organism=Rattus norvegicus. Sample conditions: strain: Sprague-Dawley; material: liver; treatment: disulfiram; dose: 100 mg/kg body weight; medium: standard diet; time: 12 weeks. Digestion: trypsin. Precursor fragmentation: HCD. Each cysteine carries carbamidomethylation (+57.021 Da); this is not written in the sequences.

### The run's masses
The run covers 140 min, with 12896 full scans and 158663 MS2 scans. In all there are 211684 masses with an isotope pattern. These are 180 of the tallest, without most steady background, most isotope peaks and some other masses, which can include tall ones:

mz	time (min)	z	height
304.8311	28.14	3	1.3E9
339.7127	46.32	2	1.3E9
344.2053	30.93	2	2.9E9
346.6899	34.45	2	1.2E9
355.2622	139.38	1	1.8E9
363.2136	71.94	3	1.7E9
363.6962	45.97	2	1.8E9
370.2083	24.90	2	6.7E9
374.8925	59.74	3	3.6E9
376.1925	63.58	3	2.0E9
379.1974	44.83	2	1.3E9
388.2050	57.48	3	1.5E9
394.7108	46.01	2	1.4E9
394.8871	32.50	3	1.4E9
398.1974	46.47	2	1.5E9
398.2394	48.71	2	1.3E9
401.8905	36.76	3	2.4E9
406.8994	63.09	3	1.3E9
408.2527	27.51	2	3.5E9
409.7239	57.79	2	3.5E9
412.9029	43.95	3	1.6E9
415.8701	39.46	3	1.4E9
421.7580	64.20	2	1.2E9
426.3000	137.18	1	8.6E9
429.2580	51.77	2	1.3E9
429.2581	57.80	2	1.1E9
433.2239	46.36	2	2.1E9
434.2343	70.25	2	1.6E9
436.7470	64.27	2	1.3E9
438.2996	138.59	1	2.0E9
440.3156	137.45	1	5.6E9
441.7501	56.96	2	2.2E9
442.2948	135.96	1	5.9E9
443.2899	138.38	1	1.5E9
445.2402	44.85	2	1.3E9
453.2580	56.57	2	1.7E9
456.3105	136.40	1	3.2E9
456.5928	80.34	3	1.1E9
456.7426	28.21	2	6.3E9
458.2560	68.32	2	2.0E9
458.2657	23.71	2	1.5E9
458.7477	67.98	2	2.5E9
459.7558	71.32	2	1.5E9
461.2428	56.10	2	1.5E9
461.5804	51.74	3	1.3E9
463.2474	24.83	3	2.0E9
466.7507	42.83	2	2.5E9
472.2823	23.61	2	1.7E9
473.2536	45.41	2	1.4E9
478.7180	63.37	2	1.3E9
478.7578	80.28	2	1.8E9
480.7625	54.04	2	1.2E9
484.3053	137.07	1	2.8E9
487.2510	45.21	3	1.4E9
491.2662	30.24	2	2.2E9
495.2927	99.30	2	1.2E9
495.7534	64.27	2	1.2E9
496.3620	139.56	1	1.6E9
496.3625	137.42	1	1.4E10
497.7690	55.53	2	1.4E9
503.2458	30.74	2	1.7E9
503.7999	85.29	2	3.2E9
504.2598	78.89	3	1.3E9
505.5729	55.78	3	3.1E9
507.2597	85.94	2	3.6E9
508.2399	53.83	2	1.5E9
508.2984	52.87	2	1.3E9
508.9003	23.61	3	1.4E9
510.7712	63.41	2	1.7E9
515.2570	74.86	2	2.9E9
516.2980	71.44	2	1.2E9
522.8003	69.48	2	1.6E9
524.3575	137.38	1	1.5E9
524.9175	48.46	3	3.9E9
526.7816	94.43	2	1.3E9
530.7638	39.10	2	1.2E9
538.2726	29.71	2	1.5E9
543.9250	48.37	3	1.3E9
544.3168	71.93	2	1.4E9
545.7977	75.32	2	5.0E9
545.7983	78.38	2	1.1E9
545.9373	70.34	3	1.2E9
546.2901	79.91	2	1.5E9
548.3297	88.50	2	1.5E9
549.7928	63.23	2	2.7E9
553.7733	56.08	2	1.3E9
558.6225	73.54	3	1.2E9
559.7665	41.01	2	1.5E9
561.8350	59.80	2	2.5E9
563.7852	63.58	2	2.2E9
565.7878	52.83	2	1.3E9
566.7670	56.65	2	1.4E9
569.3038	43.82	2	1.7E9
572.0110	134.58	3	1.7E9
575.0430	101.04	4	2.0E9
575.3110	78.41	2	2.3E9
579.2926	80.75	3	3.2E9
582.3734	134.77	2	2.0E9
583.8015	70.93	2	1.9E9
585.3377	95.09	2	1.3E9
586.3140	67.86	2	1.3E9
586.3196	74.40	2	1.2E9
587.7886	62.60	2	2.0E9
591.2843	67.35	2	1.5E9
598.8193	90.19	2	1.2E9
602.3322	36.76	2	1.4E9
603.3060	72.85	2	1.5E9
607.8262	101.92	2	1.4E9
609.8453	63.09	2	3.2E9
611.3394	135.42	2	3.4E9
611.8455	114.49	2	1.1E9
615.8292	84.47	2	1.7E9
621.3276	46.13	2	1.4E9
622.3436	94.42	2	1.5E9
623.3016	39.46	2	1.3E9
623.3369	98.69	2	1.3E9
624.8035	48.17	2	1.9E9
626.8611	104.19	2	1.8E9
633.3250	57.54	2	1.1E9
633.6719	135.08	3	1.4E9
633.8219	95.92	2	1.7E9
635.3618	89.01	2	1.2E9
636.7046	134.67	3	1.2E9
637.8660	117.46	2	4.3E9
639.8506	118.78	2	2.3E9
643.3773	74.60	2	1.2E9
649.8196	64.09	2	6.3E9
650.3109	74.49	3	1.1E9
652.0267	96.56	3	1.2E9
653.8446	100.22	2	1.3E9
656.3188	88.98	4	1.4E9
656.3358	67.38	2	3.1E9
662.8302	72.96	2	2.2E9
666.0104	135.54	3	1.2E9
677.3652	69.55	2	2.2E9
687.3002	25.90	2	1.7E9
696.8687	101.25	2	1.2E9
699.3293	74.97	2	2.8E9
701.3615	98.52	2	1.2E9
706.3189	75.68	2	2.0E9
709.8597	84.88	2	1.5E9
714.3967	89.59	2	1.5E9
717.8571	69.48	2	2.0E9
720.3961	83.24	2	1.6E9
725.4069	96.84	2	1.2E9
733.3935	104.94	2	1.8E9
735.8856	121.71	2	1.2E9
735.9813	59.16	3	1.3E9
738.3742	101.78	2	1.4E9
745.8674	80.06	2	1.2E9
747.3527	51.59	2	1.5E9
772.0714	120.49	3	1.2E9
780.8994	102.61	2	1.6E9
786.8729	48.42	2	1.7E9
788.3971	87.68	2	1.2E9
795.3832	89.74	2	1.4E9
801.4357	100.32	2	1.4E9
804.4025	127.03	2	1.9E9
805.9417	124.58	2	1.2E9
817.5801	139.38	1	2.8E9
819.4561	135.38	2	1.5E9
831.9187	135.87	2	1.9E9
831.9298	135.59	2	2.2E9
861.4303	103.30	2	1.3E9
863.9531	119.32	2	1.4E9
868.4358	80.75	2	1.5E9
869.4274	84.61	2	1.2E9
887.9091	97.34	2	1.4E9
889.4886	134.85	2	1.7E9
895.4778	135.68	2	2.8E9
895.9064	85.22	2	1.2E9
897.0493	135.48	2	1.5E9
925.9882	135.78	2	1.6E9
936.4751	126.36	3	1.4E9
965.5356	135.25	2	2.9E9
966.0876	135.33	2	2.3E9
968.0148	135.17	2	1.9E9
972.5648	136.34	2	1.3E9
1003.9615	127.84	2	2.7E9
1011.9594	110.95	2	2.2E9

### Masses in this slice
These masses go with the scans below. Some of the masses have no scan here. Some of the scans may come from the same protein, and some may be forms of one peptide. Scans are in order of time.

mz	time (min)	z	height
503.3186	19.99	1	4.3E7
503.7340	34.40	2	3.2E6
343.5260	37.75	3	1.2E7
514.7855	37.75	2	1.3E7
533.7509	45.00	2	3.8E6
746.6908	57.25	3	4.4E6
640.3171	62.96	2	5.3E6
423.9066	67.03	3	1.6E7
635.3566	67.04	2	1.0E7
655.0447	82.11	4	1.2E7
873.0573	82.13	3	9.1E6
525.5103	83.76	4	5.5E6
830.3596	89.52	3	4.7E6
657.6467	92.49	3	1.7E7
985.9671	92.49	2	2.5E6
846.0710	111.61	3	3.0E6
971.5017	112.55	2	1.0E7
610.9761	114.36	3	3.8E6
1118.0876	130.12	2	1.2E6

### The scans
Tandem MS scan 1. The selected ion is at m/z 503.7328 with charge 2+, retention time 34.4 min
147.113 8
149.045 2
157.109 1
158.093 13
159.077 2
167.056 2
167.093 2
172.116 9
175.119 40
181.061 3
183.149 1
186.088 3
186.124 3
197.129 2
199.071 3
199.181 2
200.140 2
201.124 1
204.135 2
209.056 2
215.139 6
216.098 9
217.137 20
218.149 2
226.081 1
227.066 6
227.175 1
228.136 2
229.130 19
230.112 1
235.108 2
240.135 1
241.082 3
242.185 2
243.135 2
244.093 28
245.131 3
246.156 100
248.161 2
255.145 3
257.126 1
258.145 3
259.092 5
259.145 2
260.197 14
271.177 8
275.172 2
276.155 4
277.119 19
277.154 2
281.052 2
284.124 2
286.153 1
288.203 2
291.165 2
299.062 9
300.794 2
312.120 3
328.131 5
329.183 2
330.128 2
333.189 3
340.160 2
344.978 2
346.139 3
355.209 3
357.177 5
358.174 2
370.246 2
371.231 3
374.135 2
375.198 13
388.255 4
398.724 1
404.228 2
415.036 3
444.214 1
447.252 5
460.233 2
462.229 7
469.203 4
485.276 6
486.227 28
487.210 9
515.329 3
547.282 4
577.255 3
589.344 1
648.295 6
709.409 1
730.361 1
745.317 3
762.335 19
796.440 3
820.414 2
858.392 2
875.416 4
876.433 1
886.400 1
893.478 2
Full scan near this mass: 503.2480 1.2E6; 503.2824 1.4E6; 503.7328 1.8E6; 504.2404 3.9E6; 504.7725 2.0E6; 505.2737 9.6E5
Plausible peptides: {"MLNADEGTR": "99%"}
Fragment annotation:
157.109	y1-H2O+
158.093	y1-NH3+
175.119	y1+
217.137	a2+
245.131	b2+
333.189	y3+
444.214	y4-H2O+
462.229	y4+
577.255	y5+
648.295	y6+
745.317	y7-NH3+
762.335	y7+
858.392	y8-NH3+
875.416	y8+

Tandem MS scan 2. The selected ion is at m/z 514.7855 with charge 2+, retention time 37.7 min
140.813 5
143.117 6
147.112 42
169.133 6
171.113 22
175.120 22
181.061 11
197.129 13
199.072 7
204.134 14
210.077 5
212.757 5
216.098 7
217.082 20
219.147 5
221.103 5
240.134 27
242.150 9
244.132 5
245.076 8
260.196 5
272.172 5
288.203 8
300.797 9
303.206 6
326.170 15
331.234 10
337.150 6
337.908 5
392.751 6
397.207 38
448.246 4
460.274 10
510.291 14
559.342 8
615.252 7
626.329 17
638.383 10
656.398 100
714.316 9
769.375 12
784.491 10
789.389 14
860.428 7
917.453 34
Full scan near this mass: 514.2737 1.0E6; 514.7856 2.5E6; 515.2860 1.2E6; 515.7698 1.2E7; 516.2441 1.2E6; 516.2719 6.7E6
Plausible peptides: {"DEKPVEAIK": "99%"}
Fragment annotation:
147.112	y1+
217.082	a2+
245.076	b2+
260.196	y2+
326.170	internal PVE
331.234	y3+
392.751	y7++
397.207	internal PVEA
460.274	y4+
510.291	internal PVEAI
559.342	y5+
638.383	y6-H2O+
656.398	y6+
769.375	b7+
784.491	y7+

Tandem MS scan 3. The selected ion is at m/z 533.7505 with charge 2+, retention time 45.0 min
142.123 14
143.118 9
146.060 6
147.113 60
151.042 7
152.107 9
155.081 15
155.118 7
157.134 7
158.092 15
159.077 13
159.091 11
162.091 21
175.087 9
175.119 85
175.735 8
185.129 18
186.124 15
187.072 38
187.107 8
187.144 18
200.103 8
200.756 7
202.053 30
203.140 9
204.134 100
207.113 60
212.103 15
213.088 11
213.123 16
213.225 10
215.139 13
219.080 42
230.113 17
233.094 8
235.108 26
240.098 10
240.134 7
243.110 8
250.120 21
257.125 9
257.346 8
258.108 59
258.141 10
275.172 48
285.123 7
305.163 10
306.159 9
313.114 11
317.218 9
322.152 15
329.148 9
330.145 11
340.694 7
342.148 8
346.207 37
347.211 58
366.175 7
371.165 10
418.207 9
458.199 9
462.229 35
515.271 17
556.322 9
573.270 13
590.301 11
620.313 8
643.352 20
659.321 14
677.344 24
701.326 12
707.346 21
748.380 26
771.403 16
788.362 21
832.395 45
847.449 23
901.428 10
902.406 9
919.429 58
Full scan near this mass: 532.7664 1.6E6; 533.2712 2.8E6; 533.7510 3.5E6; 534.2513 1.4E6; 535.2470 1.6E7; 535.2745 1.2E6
Plausible peptides: {"FSNQQWEK": "99%"}
Fragment annotation:
147.113	y1+
159.091	Imm-W
207.113	a2+
235.108	b2+
371.165	internal NQQ
458.199	internal SNQQ
573.270	y4-NH3+
701.326	y5-NH3+
832.395	y6+
902.406	y7-NH3+
919.429	y7+

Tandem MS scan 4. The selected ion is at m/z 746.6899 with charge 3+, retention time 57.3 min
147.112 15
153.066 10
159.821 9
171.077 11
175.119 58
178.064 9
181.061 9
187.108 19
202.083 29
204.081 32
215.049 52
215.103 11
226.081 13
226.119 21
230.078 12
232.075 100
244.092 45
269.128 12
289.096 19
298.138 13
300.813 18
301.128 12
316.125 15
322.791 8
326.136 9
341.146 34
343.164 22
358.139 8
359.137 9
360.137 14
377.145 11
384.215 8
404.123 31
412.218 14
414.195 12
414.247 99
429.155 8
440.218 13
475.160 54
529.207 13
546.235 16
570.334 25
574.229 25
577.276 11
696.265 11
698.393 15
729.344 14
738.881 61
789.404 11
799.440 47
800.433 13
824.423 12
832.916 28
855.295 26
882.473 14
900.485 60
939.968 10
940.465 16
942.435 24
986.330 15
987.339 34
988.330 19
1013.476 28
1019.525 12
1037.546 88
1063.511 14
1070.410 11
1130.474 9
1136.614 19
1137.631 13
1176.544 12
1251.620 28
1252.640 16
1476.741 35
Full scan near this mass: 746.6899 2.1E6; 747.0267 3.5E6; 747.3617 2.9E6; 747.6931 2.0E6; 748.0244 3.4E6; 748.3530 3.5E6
Plausible peptides: {"ACQDVSTPQDVHTTQGVPAAR": "99%"}
Fragment annotation:
175.119	y1+
187.108	internal VS
204.081	a2+
215.103	internal DV
226.119	internal PQ
232.075	b2+
244.092	internal QD
289.096	internal CQ
341.146	internal PQD
360.137	b3+
404.123	internal CQD
414.195	internal STPQ
414.247	y4+
475.160	b4+
546.235	a5+
570.334	y6+
574.229	b5+
577.276	internal PQDVH
698.393	y7+
738.881	y14++
789.404	y15++
799.440	y8+
832.916	y16++
882.473	y9-H2O+
900.485	y9+
939.968	y18++
940.465	y18++ M+1
1037.546	y10+
1136.614	y11+
1476.741	y14+

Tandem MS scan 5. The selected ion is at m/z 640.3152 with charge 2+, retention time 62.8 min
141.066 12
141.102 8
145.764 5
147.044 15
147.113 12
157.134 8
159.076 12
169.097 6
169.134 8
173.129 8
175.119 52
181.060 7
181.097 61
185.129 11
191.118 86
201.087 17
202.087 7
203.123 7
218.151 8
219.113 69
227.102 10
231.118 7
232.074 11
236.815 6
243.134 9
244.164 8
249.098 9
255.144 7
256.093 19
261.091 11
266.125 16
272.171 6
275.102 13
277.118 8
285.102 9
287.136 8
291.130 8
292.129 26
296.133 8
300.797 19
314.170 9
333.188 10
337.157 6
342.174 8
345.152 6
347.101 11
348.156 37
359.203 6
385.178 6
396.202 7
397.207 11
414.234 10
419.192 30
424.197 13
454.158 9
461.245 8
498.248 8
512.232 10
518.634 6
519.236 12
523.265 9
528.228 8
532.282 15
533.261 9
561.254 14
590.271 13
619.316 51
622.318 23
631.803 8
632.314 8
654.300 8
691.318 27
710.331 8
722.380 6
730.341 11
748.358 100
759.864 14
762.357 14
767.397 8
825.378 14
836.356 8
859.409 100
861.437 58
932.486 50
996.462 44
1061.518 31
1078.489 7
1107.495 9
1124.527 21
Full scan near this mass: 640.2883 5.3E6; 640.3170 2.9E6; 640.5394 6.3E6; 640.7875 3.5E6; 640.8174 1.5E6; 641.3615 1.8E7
Plausible peptides: {"AFEAIESAQSAR": "99%"}
Fragment annotation:
175.119	y1+
191.118	a2+
219.113	b2+
287.136	internal SAQ
314.170	internal EAI
333.188	y3+
348.156	b3+
419.192	b4+
461.245	y4+
532.282	b5+
619.316	y6+
631.803	precursor-NH3++
730.341	b7-H2O+
748.358	b7+
861.437	y8+
932.486	y9+
1061.518	y10+
Probably co-isolated: YQGTDCALMVSAHQHPATACSPR [z=4] - y2+ 272.171, b2+ 292.129, y3+ 359.203, y4+ 519.236, y5+ 590.271, y6+ 691.318, y7+ 762.357, y8+ 859.409, y9+ 996.462, y10+ 1124.527

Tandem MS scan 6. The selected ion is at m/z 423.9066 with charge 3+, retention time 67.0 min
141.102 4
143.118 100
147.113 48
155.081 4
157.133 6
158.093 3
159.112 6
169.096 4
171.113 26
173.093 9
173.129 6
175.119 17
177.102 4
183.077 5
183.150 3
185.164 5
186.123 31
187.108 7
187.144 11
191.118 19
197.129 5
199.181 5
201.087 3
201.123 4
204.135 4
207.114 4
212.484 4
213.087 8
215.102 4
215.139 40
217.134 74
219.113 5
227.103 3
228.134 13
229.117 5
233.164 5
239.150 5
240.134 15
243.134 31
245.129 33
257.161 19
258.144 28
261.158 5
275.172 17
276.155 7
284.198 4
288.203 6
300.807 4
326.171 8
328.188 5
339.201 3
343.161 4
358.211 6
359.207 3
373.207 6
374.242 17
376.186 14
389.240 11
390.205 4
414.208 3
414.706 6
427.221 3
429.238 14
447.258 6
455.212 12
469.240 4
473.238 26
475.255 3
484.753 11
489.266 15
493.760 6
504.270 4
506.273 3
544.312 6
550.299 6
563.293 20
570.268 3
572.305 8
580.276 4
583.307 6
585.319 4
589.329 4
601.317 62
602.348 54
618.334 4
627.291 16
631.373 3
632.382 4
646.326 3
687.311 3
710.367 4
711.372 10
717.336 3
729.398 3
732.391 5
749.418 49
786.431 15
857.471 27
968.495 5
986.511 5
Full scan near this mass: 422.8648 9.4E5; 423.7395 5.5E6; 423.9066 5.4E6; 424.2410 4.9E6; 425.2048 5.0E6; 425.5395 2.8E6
Plausible peptides: {"GLLEAGKPDLEK": "99%"}
Fragment annotation:
143.118	a2+
147.113	y1+
171.113	b2+
257.161	internal AGK
258.144	y2-H2O+
276.155	y2+
284.198	b3+
326.171	internal PDL
389.240	y3+
429.238	y8++
455.212	internal PDLE
484.753	y9-H2O++
489.266	b10-NH3++
493.760	y9++
504.270	y4+
550.299	y10++
583.307	y5-H2O+
601.317	y5+
749.418	b8-NH3+
786.431	y7+
857.471	y8+
968.495	y9-H2O+
986.511	y9+

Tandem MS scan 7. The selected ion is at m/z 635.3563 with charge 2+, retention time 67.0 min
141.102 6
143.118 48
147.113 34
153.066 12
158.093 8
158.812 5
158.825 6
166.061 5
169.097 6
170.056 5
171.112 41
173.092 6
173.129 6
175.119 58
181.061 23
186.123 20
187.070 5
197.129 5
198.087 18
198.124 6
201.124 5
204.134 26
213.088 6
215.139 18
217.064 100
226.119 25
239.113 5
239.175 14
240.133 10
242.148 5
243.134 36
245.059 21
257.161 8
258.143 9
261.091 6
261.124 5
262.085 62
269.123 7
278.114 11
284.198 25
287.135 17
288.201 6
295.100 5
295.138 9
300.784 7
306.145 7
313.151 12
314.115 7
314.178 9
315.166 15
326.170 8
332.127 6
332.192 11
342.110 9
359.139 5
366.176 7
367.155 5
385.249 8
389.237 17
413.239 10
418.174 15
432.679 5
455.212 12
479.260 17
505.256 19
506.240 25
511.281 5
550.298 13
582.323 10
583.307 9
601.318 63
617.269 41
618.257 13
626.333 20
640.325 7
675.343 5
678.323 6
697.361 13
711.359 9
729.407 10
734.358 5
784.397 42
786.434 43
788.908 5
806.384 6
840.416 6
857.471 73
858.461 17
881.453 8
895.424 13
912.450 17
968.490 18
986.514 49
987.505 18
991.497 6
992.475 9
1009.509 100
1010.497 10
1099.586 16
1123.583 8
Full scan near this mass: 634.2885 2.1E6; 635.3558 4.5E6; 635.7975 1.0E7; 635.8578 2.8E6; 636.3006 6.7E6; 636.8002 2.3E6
Same neutral mass as scan 6, in a different charge state and at about the same time. Recurring here: scan 6's b3+, y1+, y3+, y5+, y7+, y8+, y9+ and y10++.
Plausible peptides: {"GLLEAGKPDLEK": "99%"}
Fragment annotation:
143.118	a2+
147.113	y1+
171.112	b2+
257.161	internal AGK
258.143	y2-H2O+
284.198	b3+
326.170	internal PDL
389.237	y3+
413.239	b4+
455.212	internal PDLE
550.298	y10++
583.307	y5-H2O+
601.318	y5+
729.407	y6+
786.434	y7+
857.471	y8+
986.514	y9+
Probably co-isolated: M(+15.99)NPQSAFFQGK [z=2] - y2+ 204.134, b2+ 262.085, y3+ 332.192, b3+ 359.139, y4+ 479.260, y6+ 697.361, y7+ 784.397, y8+ 912.450, y9+ 1009.509

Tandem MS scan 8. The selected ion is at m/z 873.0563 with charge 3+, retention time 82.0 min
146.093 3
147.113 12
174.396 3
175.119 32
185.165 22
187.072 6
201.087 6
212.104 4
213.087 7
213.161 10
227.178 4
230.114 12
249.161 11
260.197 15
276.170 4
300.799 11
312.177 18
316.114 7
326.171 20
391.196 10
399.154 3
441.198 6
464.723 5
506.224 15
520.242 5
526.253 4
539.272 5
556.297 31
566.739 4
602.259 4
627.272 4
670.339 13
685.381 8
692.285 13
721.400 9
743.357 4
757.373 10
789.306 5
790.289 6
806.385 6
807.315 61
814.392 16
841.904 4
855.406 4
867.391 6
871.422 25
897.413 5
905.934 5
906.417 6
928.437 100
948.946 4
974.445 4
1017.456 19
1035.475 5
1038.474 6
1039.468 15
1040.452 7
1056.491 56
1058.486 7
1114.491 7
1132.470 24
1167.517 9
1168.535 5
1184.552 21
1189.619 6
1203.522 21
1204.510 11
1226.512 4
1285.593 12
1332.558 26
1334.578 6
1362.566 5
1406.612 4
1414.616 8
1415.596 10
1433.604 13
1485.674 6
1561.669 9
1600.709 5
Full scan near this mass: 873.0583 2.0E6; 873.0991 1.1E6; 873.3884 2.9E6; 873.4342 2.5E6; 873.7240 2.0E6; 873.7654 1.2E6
Plausible peptides: {"KFDDGEDPLDAETQQGGGSNPFHR": "99%"}
Fragment annotation:
175.119	y1+
187.072	internal GE
201.087	internal AE
212.104	internal NP
213.087	internal DP
230.114	internal TQ
276.170	b2+
312.177	y2+
316.114	internal DAE
326.171	internal DPL
391.196	b3+
441.198	internal DPLD
464.723	y9++
506.224	b4+
520.242	y10-NH3++
526.253	internal PLDAE
539.272	y4-NH3+
556.297	y4+
566.739	b10++
602.259	b11++
670.339	y5+
692.285	b6+
757.373	y6+
789.306	b7-H2O+
790.289	b7-NH3+
807.315	b7+
814.392	y7+
867.391	precursor-NH3+++
871.422	y8+
897.413	y17-NH3++
905.934	y17++
928.437	y9+
1017.456	b9+
1038.474	y10-H2O+
1039.468	y10-NH3+
1056.491	y10+
1132.470	b10+
1167.517	y11-NH3+
1184.552	y11+
1203.522	b11+
1285.593	y12+
1332.558	b12+
1415.596	b13-H2O+
1433.604	b13+
1485.674	y14+
1561.669	b14+
1600.709	y15+

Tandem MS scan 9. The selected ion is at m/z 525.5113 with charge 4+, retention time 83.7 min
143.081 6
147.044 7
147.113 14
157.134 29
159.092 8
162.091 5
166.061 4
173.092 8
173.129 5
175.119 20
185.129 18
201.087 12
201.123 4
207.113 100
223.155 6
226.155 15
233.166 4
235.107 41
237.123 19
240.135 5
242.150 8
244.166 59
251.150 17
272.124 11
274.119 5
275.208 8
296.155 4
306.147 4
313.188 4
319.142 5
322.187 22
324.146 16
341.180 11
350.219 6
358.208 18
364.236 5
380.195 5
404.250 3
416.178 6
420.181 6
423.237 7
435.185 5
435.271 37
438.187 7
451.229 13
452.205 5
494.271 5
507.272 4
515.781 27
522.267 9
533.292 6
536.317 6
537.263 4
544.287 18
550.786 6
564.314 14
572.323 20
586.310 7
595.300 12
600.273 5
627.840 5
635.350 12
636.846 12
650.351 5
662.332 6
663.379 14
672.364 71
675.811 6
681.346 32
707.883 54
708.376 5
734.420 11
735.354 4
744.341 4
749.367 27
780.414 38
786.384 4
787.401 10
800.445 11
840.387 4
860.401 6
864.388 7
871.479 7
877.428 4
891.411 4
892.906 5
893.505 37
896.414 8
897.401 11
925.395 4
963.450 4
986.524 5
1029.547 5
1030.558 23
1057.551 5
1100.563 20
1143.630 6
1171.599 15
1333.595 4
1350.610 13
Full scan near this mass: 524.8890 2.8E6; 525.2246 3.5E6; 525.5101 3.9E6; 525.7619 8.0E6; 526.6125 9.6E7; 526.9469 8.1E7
Plausible peptides: {"LALQWHPDNFQSEEEKK": "90%"}
Fragment annotation:
147.113	y1+
157.134	a2+
159.092	Imm-W
185.129	b2+
275.208	y2+
404.250	y3+
533.292	y4+
662.332	y5+
675.811	y11++
744.341	y12++
749.367	y6+
860.401	y7-NH3+
877.428	y7+
1333.595	y11-NH3+
1350.610	y11+

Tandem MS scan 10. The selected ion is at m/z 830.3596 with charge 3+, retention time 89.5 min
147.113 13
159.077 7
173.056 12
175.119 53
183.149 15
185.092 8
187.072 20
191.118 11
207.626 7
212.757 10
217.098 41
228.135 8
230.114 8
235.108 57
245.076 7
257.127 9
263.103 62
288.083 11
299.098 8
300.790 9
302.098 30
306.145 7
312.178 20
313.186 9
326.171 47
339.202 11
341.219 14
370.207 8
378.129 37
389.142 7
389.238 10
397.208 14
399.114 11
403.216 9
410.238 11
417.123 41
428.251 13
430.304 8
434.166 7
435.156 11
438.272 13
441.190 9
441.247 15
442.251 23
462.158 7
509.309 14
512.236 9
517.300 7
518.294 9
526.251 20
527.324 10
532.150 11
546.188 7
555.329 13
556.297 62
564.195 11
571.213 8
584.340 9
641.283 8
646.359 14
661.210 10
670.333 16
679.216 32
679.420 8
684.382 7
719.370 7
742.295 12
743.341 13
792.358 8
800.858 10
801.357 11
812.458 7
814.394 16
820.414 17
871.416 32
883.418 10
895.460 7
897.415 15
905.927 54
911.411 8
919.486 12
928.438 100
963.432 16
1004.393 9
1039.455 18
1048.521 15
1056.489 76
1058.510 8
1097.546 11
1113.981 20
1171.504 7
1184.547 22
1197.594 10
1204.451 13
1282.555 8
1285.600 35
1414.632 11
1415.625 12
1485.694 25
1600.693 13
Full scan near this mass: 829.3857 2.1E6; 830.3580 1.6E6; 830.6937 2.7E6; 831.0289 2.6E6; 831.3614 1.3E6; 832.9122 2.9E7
Against scan 8, this peptide measures about 128.09 Da lighter. Recurring here: that scan's y8+, y9+, y10+, y11+, y12+, y14+, y15+ and y17++. Moved by the same mass: scan 8's b3+ to 263.103 (b2+ here), b4+ to 378.129 (b3+ here), b6+ to 564.195 (b5+ here), b7+ to 679.216 (b6+ here), b10+ to 1004.393 (b9+ here).
Plausible peptides: {"FDDGEDPLDAETQQGGGSNPFHR": "99%"}
Fragment annotation:
159.077	internal GE-CO
173.056	internal DG
175.119	y1+
187.072	internal GE
230.114	internal TQ
235.108	a2+
245.076	internal ED
263.103	b2+
288.083	internal DDG
302.098	internal DGE
312.178	y2+
326.171	internal DPL
378.129	b3+
397.208	internal PLDA
417.123	internal DDGE
435.156	b4+
526.251	internal PLDAE
546.188	b5-H2O+
556.297	y4+
564.195	b5+
661.210	b6-H2O+
670.333	y5+
679.216	b6+
743.341	y14++
792.358	y15-NH3++
800.858	y15++
801.357	y15++ M+1
814.394	y7+
871.416	y8+
897.415	y17-NH3++
905.927	y17++
911.411	y9-NH3+
928.438	y9+
963.432	y18++
1004.393	b9+
1039.455	y10-NH3+
1056.489	y10+
1113.981	y21++
1171.504	y22++
1184.547	y11+
1204.451	b11+
1285.600	y12+
1414.632	y13+
1415.625	y13+ M+1
1485.694	y14+
1600.693	y15+

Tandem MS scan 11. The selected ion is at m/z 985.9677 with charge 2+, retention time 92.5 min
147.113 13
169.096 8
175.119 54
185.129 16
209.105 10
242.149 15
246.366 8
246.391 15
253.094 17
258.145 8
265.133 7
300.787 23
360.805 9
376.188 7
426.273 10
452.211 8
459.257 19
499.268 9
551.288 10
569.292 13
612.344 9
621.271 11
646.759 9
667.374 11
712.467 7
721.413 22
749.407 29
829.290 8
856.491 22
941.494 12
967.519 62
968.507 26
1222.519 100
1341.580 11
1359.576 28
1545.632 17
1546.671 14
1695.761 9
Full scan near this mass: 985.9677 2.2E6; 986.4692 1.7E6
Relative to scan 9, the neutral mass is about 128.10 Da lighter. Recurring here: scan 9's b2+ and y1+. Moved by the same mass: that scan's y6+ to 621.271 (y5+ here), y11+ to 1222.519 (y10+ here).
Plausible peptides: {"LALQWHPDNFQSEEEK": "90%"}
Fragment annotation:
147.113	y1+
185.129	b2+
258.145	y2-H2O+
426.273	b4+
499.268	internal ALQW
612.344	b5+
621.271	y5+
721.413	a6+
749.407	b6+
1222.519	y10+
1341.580	y11-H2O+
1359.576	y11+
1545.632	y12+
1695.761	b14+

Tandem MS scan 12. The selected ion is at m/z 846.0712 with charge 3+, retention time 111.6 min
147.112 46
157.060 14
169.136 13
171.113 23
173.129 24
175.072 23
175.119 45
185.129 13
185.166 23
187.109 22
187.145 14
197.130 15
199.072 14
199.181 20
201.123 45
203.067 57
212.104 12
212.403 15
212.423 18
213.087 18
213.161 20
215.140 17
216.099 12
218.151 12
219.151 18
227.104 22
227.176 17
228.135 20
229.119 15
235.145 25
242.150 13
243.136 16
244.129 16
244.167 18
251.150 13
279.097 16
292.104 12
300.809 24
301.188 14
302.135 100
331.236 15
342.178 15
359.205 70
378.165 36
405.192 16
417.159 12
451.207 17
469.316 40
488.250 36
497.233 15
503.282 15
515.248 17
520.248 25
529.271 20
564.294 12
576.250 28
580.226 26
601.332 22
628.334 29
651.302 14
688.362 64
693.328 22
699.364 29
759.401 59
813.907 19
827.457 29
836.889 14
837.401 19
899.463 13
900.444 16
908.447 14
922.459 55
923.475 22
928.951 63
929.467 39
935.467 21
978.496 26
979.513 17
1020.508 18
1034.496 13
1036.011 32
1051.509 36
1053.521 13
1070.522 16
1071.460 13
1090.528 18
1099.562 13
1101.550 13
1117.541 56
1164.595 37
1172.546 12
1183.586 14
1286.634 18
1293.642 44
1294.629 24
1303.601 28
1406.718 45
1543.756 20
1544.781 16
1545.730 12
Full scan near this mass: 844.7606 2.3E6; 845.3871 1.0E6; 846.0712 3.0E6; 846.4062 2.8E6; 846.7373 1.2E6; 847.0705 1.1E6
Plausible peptides: {"SDVYDVGAGQHLELEYASLEPSR selected as M+1": "99%"}
Fragment annotation:
173.129	internal SL-CO
175.072	a2+
175.119	y1+
201.123	internal SL
203.067	b2+
215.140	internal LE-CO
227.104	internal EP
228.135	internal VGA
243.136	internal LE
251.150	internal HL
279.097	internal YD
302.135	b3+
342.178	y3-NH3+
359.205	y3+
378.165	internal DVY
488.250	y4+
580.226	b5+
601.332	y5+
688.362	y6+
759.401	y7+
900.444	y16++
922.459	y8+
978.496	y18++
1036.011	y19++
1051.509	y9+
1117.541	y20++
1164.595	y10+
1172.546	b22-NH3++
1293.642	y11+
1406.718	y12+

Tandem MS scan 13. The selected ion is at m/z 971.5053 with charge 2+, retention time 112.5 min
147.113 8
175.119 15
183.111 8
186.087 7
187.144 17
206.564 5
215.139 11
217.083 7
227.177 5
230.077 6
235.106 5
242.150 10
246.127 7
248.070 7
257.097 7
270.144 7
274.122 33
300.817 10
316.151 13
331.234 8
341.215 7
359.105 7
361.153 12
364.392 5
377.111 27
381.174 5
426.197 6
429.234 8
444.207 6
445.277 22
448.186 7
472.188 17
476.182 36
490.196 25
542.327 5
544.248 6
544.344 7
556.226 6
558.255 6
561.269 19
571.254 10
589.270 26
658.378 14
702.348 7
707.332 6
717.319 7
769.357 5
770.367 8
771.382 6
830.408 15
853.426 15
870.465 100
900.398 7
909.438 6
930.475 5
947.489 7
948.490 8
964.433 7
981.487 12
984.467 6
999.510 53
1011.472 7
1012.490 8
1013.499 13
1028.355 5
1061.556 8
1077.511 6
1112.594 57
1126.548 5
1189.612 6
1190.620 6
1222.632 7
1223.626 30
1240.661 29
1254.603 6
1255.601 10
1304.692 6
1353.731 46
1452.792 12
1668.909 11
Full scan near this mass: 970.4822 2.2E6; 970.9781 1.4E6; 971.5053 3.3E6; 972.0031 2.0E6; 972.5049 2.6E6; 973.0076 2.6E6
Plausible peptides: {"ICSEVLQLEPDNVNALK": "99%"}
Fragment annotation:
147.113	y1+
186.087	internal NA
217.083	internal SE
230.077	internal DN
242.150	internal LQ
246.127	a2+
248.070	internal CS
274.122	b2+
316.151	internal SEV
331.234	y3+
341.215	internal VLQ
361.153	b3+
377.111	internal CSE
426.197	internal PDNV
429.234	internal SEVL
445.277	y4+
472.188	b4-H2O+
476.182	internal CSEV
490.196	b4+
544.344	y5+
561.269	a5+
571.254	b5-H2O+
589.270	b5+
702.348	b6+
830.408	b7+
870.465	y8+
999.510	y9+
1112.594	y10+
1222.632	y11-H2O+
1223.626	y11-NH3+
1240.661	y11+
1353.731	y12+
1452.792	y13+

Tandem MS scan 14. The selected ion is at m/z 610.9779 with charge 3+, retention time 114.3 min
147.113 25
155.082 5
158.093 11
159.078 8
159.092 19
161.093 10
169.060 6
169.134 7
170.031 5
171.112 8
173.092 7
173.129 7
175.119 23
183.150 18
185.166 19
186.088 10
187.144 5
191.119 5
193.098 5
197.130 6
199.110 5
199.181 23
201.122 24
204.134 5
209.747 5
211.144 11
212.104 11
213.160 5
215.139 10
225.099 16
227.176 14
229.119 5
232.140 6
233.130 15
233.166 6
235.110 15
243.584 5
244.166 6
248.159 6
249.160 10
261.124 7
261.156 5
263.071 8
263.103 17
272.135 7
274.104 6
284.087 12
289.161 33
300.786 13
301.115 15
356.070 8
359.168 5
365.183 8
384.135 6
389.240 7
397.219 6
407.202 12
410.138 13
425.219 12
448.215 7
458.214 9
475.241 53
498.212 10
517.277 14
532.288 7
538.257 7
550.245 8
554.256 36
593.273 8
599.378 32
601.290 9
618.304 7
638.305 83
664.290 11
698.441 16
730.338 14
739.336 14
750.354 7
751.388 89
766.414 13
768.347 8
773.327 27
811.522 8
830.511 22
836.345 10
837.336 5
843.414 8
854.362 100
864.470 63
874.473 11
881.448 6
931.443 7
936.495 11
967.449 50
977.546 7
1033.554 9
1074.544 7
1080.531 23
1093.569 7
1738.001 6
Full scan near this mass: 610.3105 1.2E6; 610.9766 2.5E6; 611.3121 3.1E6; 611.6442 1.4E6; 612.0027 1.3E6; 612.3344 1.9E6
Plausible peptides: {"HSSLEGQDIILYWGGR": "99%"}
Fragment annotation:
158.093	y1-NH3+
159.092	Imm-W
173.129	internal SL-CO
175.119	y1+
186.088	internal GQ
199.181	internal II-CO
201.122	internal SL
225.099	b2+
227.176	internal II
229.119	internal DI
232.140	y2+
272.135	y3-NH3+
289.161	y3+
301.115	internal GQD
397.219	a4+
407.202	b4-H2O+
425.219	b4+
458.214	y4-NH3+
475.241	y4+
554.256	b5+
593.273	b6-H2O+
638.305	y5+
739.336	b7+
751.388	y6+
836.345	b8-H2O+
837.336	b8-NH3+
854.362	b8+
864.470	y7+
967.449	b9+
1080.531	b10+

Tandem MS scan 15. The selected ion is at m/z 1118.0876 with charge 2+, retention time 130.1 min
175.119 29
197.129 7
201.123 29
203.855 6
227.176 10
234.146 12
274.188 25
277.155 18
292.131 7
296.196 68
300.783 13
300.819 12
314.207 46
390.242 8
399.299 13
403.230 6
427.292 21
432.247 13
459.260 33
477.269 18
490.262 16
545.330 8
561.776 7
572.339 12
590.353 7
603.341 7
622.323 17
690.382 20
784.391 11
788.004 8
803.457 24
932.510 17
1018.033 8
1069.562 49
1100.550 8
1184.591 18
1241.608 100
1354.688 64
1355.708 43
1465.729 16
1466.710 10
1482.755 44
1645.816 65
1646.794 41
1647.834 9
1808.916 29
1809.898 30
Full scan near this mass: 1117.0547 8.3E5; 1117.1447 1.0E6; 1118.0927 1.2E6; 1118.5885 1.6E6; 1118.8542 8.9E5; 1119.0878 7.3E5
Plausible peptides: {"ISILYYQLGDHELSLSEVR": "99%"}
Fragment annotation:
175.119	y1+
201.123	b2+
227.176	internal IL
274.188	y2+
277.155	internal LY
292.131	internal YQ
296.196	b3-H2O+
314.207	b3+
399.299	a4+
403.230	y3+
427.292	b4+
477.269	internal SILY
490.262	y4+
572.339	b5-H2O+
590.353	b5+
603.341	y5+
690.382	y6+
803.457	y7+
932.510	y8+
1018.033	y17++
1069.562	y9+
1184.591	y10+
1241.608	y11+
1354.688	y12+
1465.729	y13-NH3+
1482.755	y13+
1645.816	y14+

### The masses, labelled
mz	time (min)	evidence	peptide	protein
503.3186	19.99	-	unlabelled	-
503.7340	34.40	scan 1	MLNADEGTR	Cd1d
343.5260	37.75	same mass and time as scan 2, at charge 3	DEKPVEAIK	Dnajc3
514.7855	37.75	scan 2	DEKPVEAIK	Dnajc3
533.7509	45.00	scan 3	FSNQQWEK	Cd1d
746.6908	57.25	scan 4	ACQDVSTPQDVHTTQGVPAAR	Vps13c
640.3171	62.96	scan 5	AFEAIESAQSAR	Vps13c
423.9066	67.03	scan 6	GLLEAGKPDLEK	Cd1d
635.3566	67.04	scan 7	GLLEAGKPDLEK	Cd1d
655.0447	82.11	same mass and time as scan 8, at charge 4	KFDDGEDPLDAETQQGGGSNPFHR	Dnajc3
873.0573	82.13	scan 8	KFDDGEDPLDAETQQGGGSNPFHR	Dnajc3
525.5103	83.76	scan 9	LALQWHPDNFQSEEEKK	Dnajc3
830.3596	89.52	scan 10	FDDGEDPLDAETQQGGGSNPFHR	Dnajc3
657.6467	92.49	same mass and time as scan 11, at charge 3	LALQWHPDNFQSEEEK	Dnajc3
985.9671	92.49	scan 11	LALQWHPDNFQSEEEK	Dnajc3
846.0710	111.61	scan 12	SDVYDVGAGQHLELEYASLEPSR selected as M+1	Vps13c
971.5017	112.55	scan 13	ICSEVLQLEPDNVNALK	Dnajc3
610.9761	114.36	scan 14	HSSLEGQDIILYWGGR	Cd1d
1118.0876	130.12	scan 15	ISILYYQLGDHELSLSEVR	Dnajc3

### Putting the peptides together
- Scans 1, 3, 6, 7 and 14: 4 peptides of Antigen-presenting glycoprotein CD1d (Cd1d, Q63493). These scans cover residues 75-82, 166-174, 191-202 and 284-299 of its 336 residues.
- Scans 2, 8, 9, 10, 11, 13 and 15: 7 peptides of DnaJ homolog subfamily C member 3 (Dnajc3, Q9R0T3). These scans cover residues 228-246, 319-344, 417-433 and 457-480 of its 504 residues.
- Scans 4, 5 and 12: 3 peptides of Vacuolar protein sorting 13 homolog C (Vps13c, A0A8I5ZMR7). These scans cover residues 1368-1388, 2423-2445 and 3694-3705 of its 3718 residues.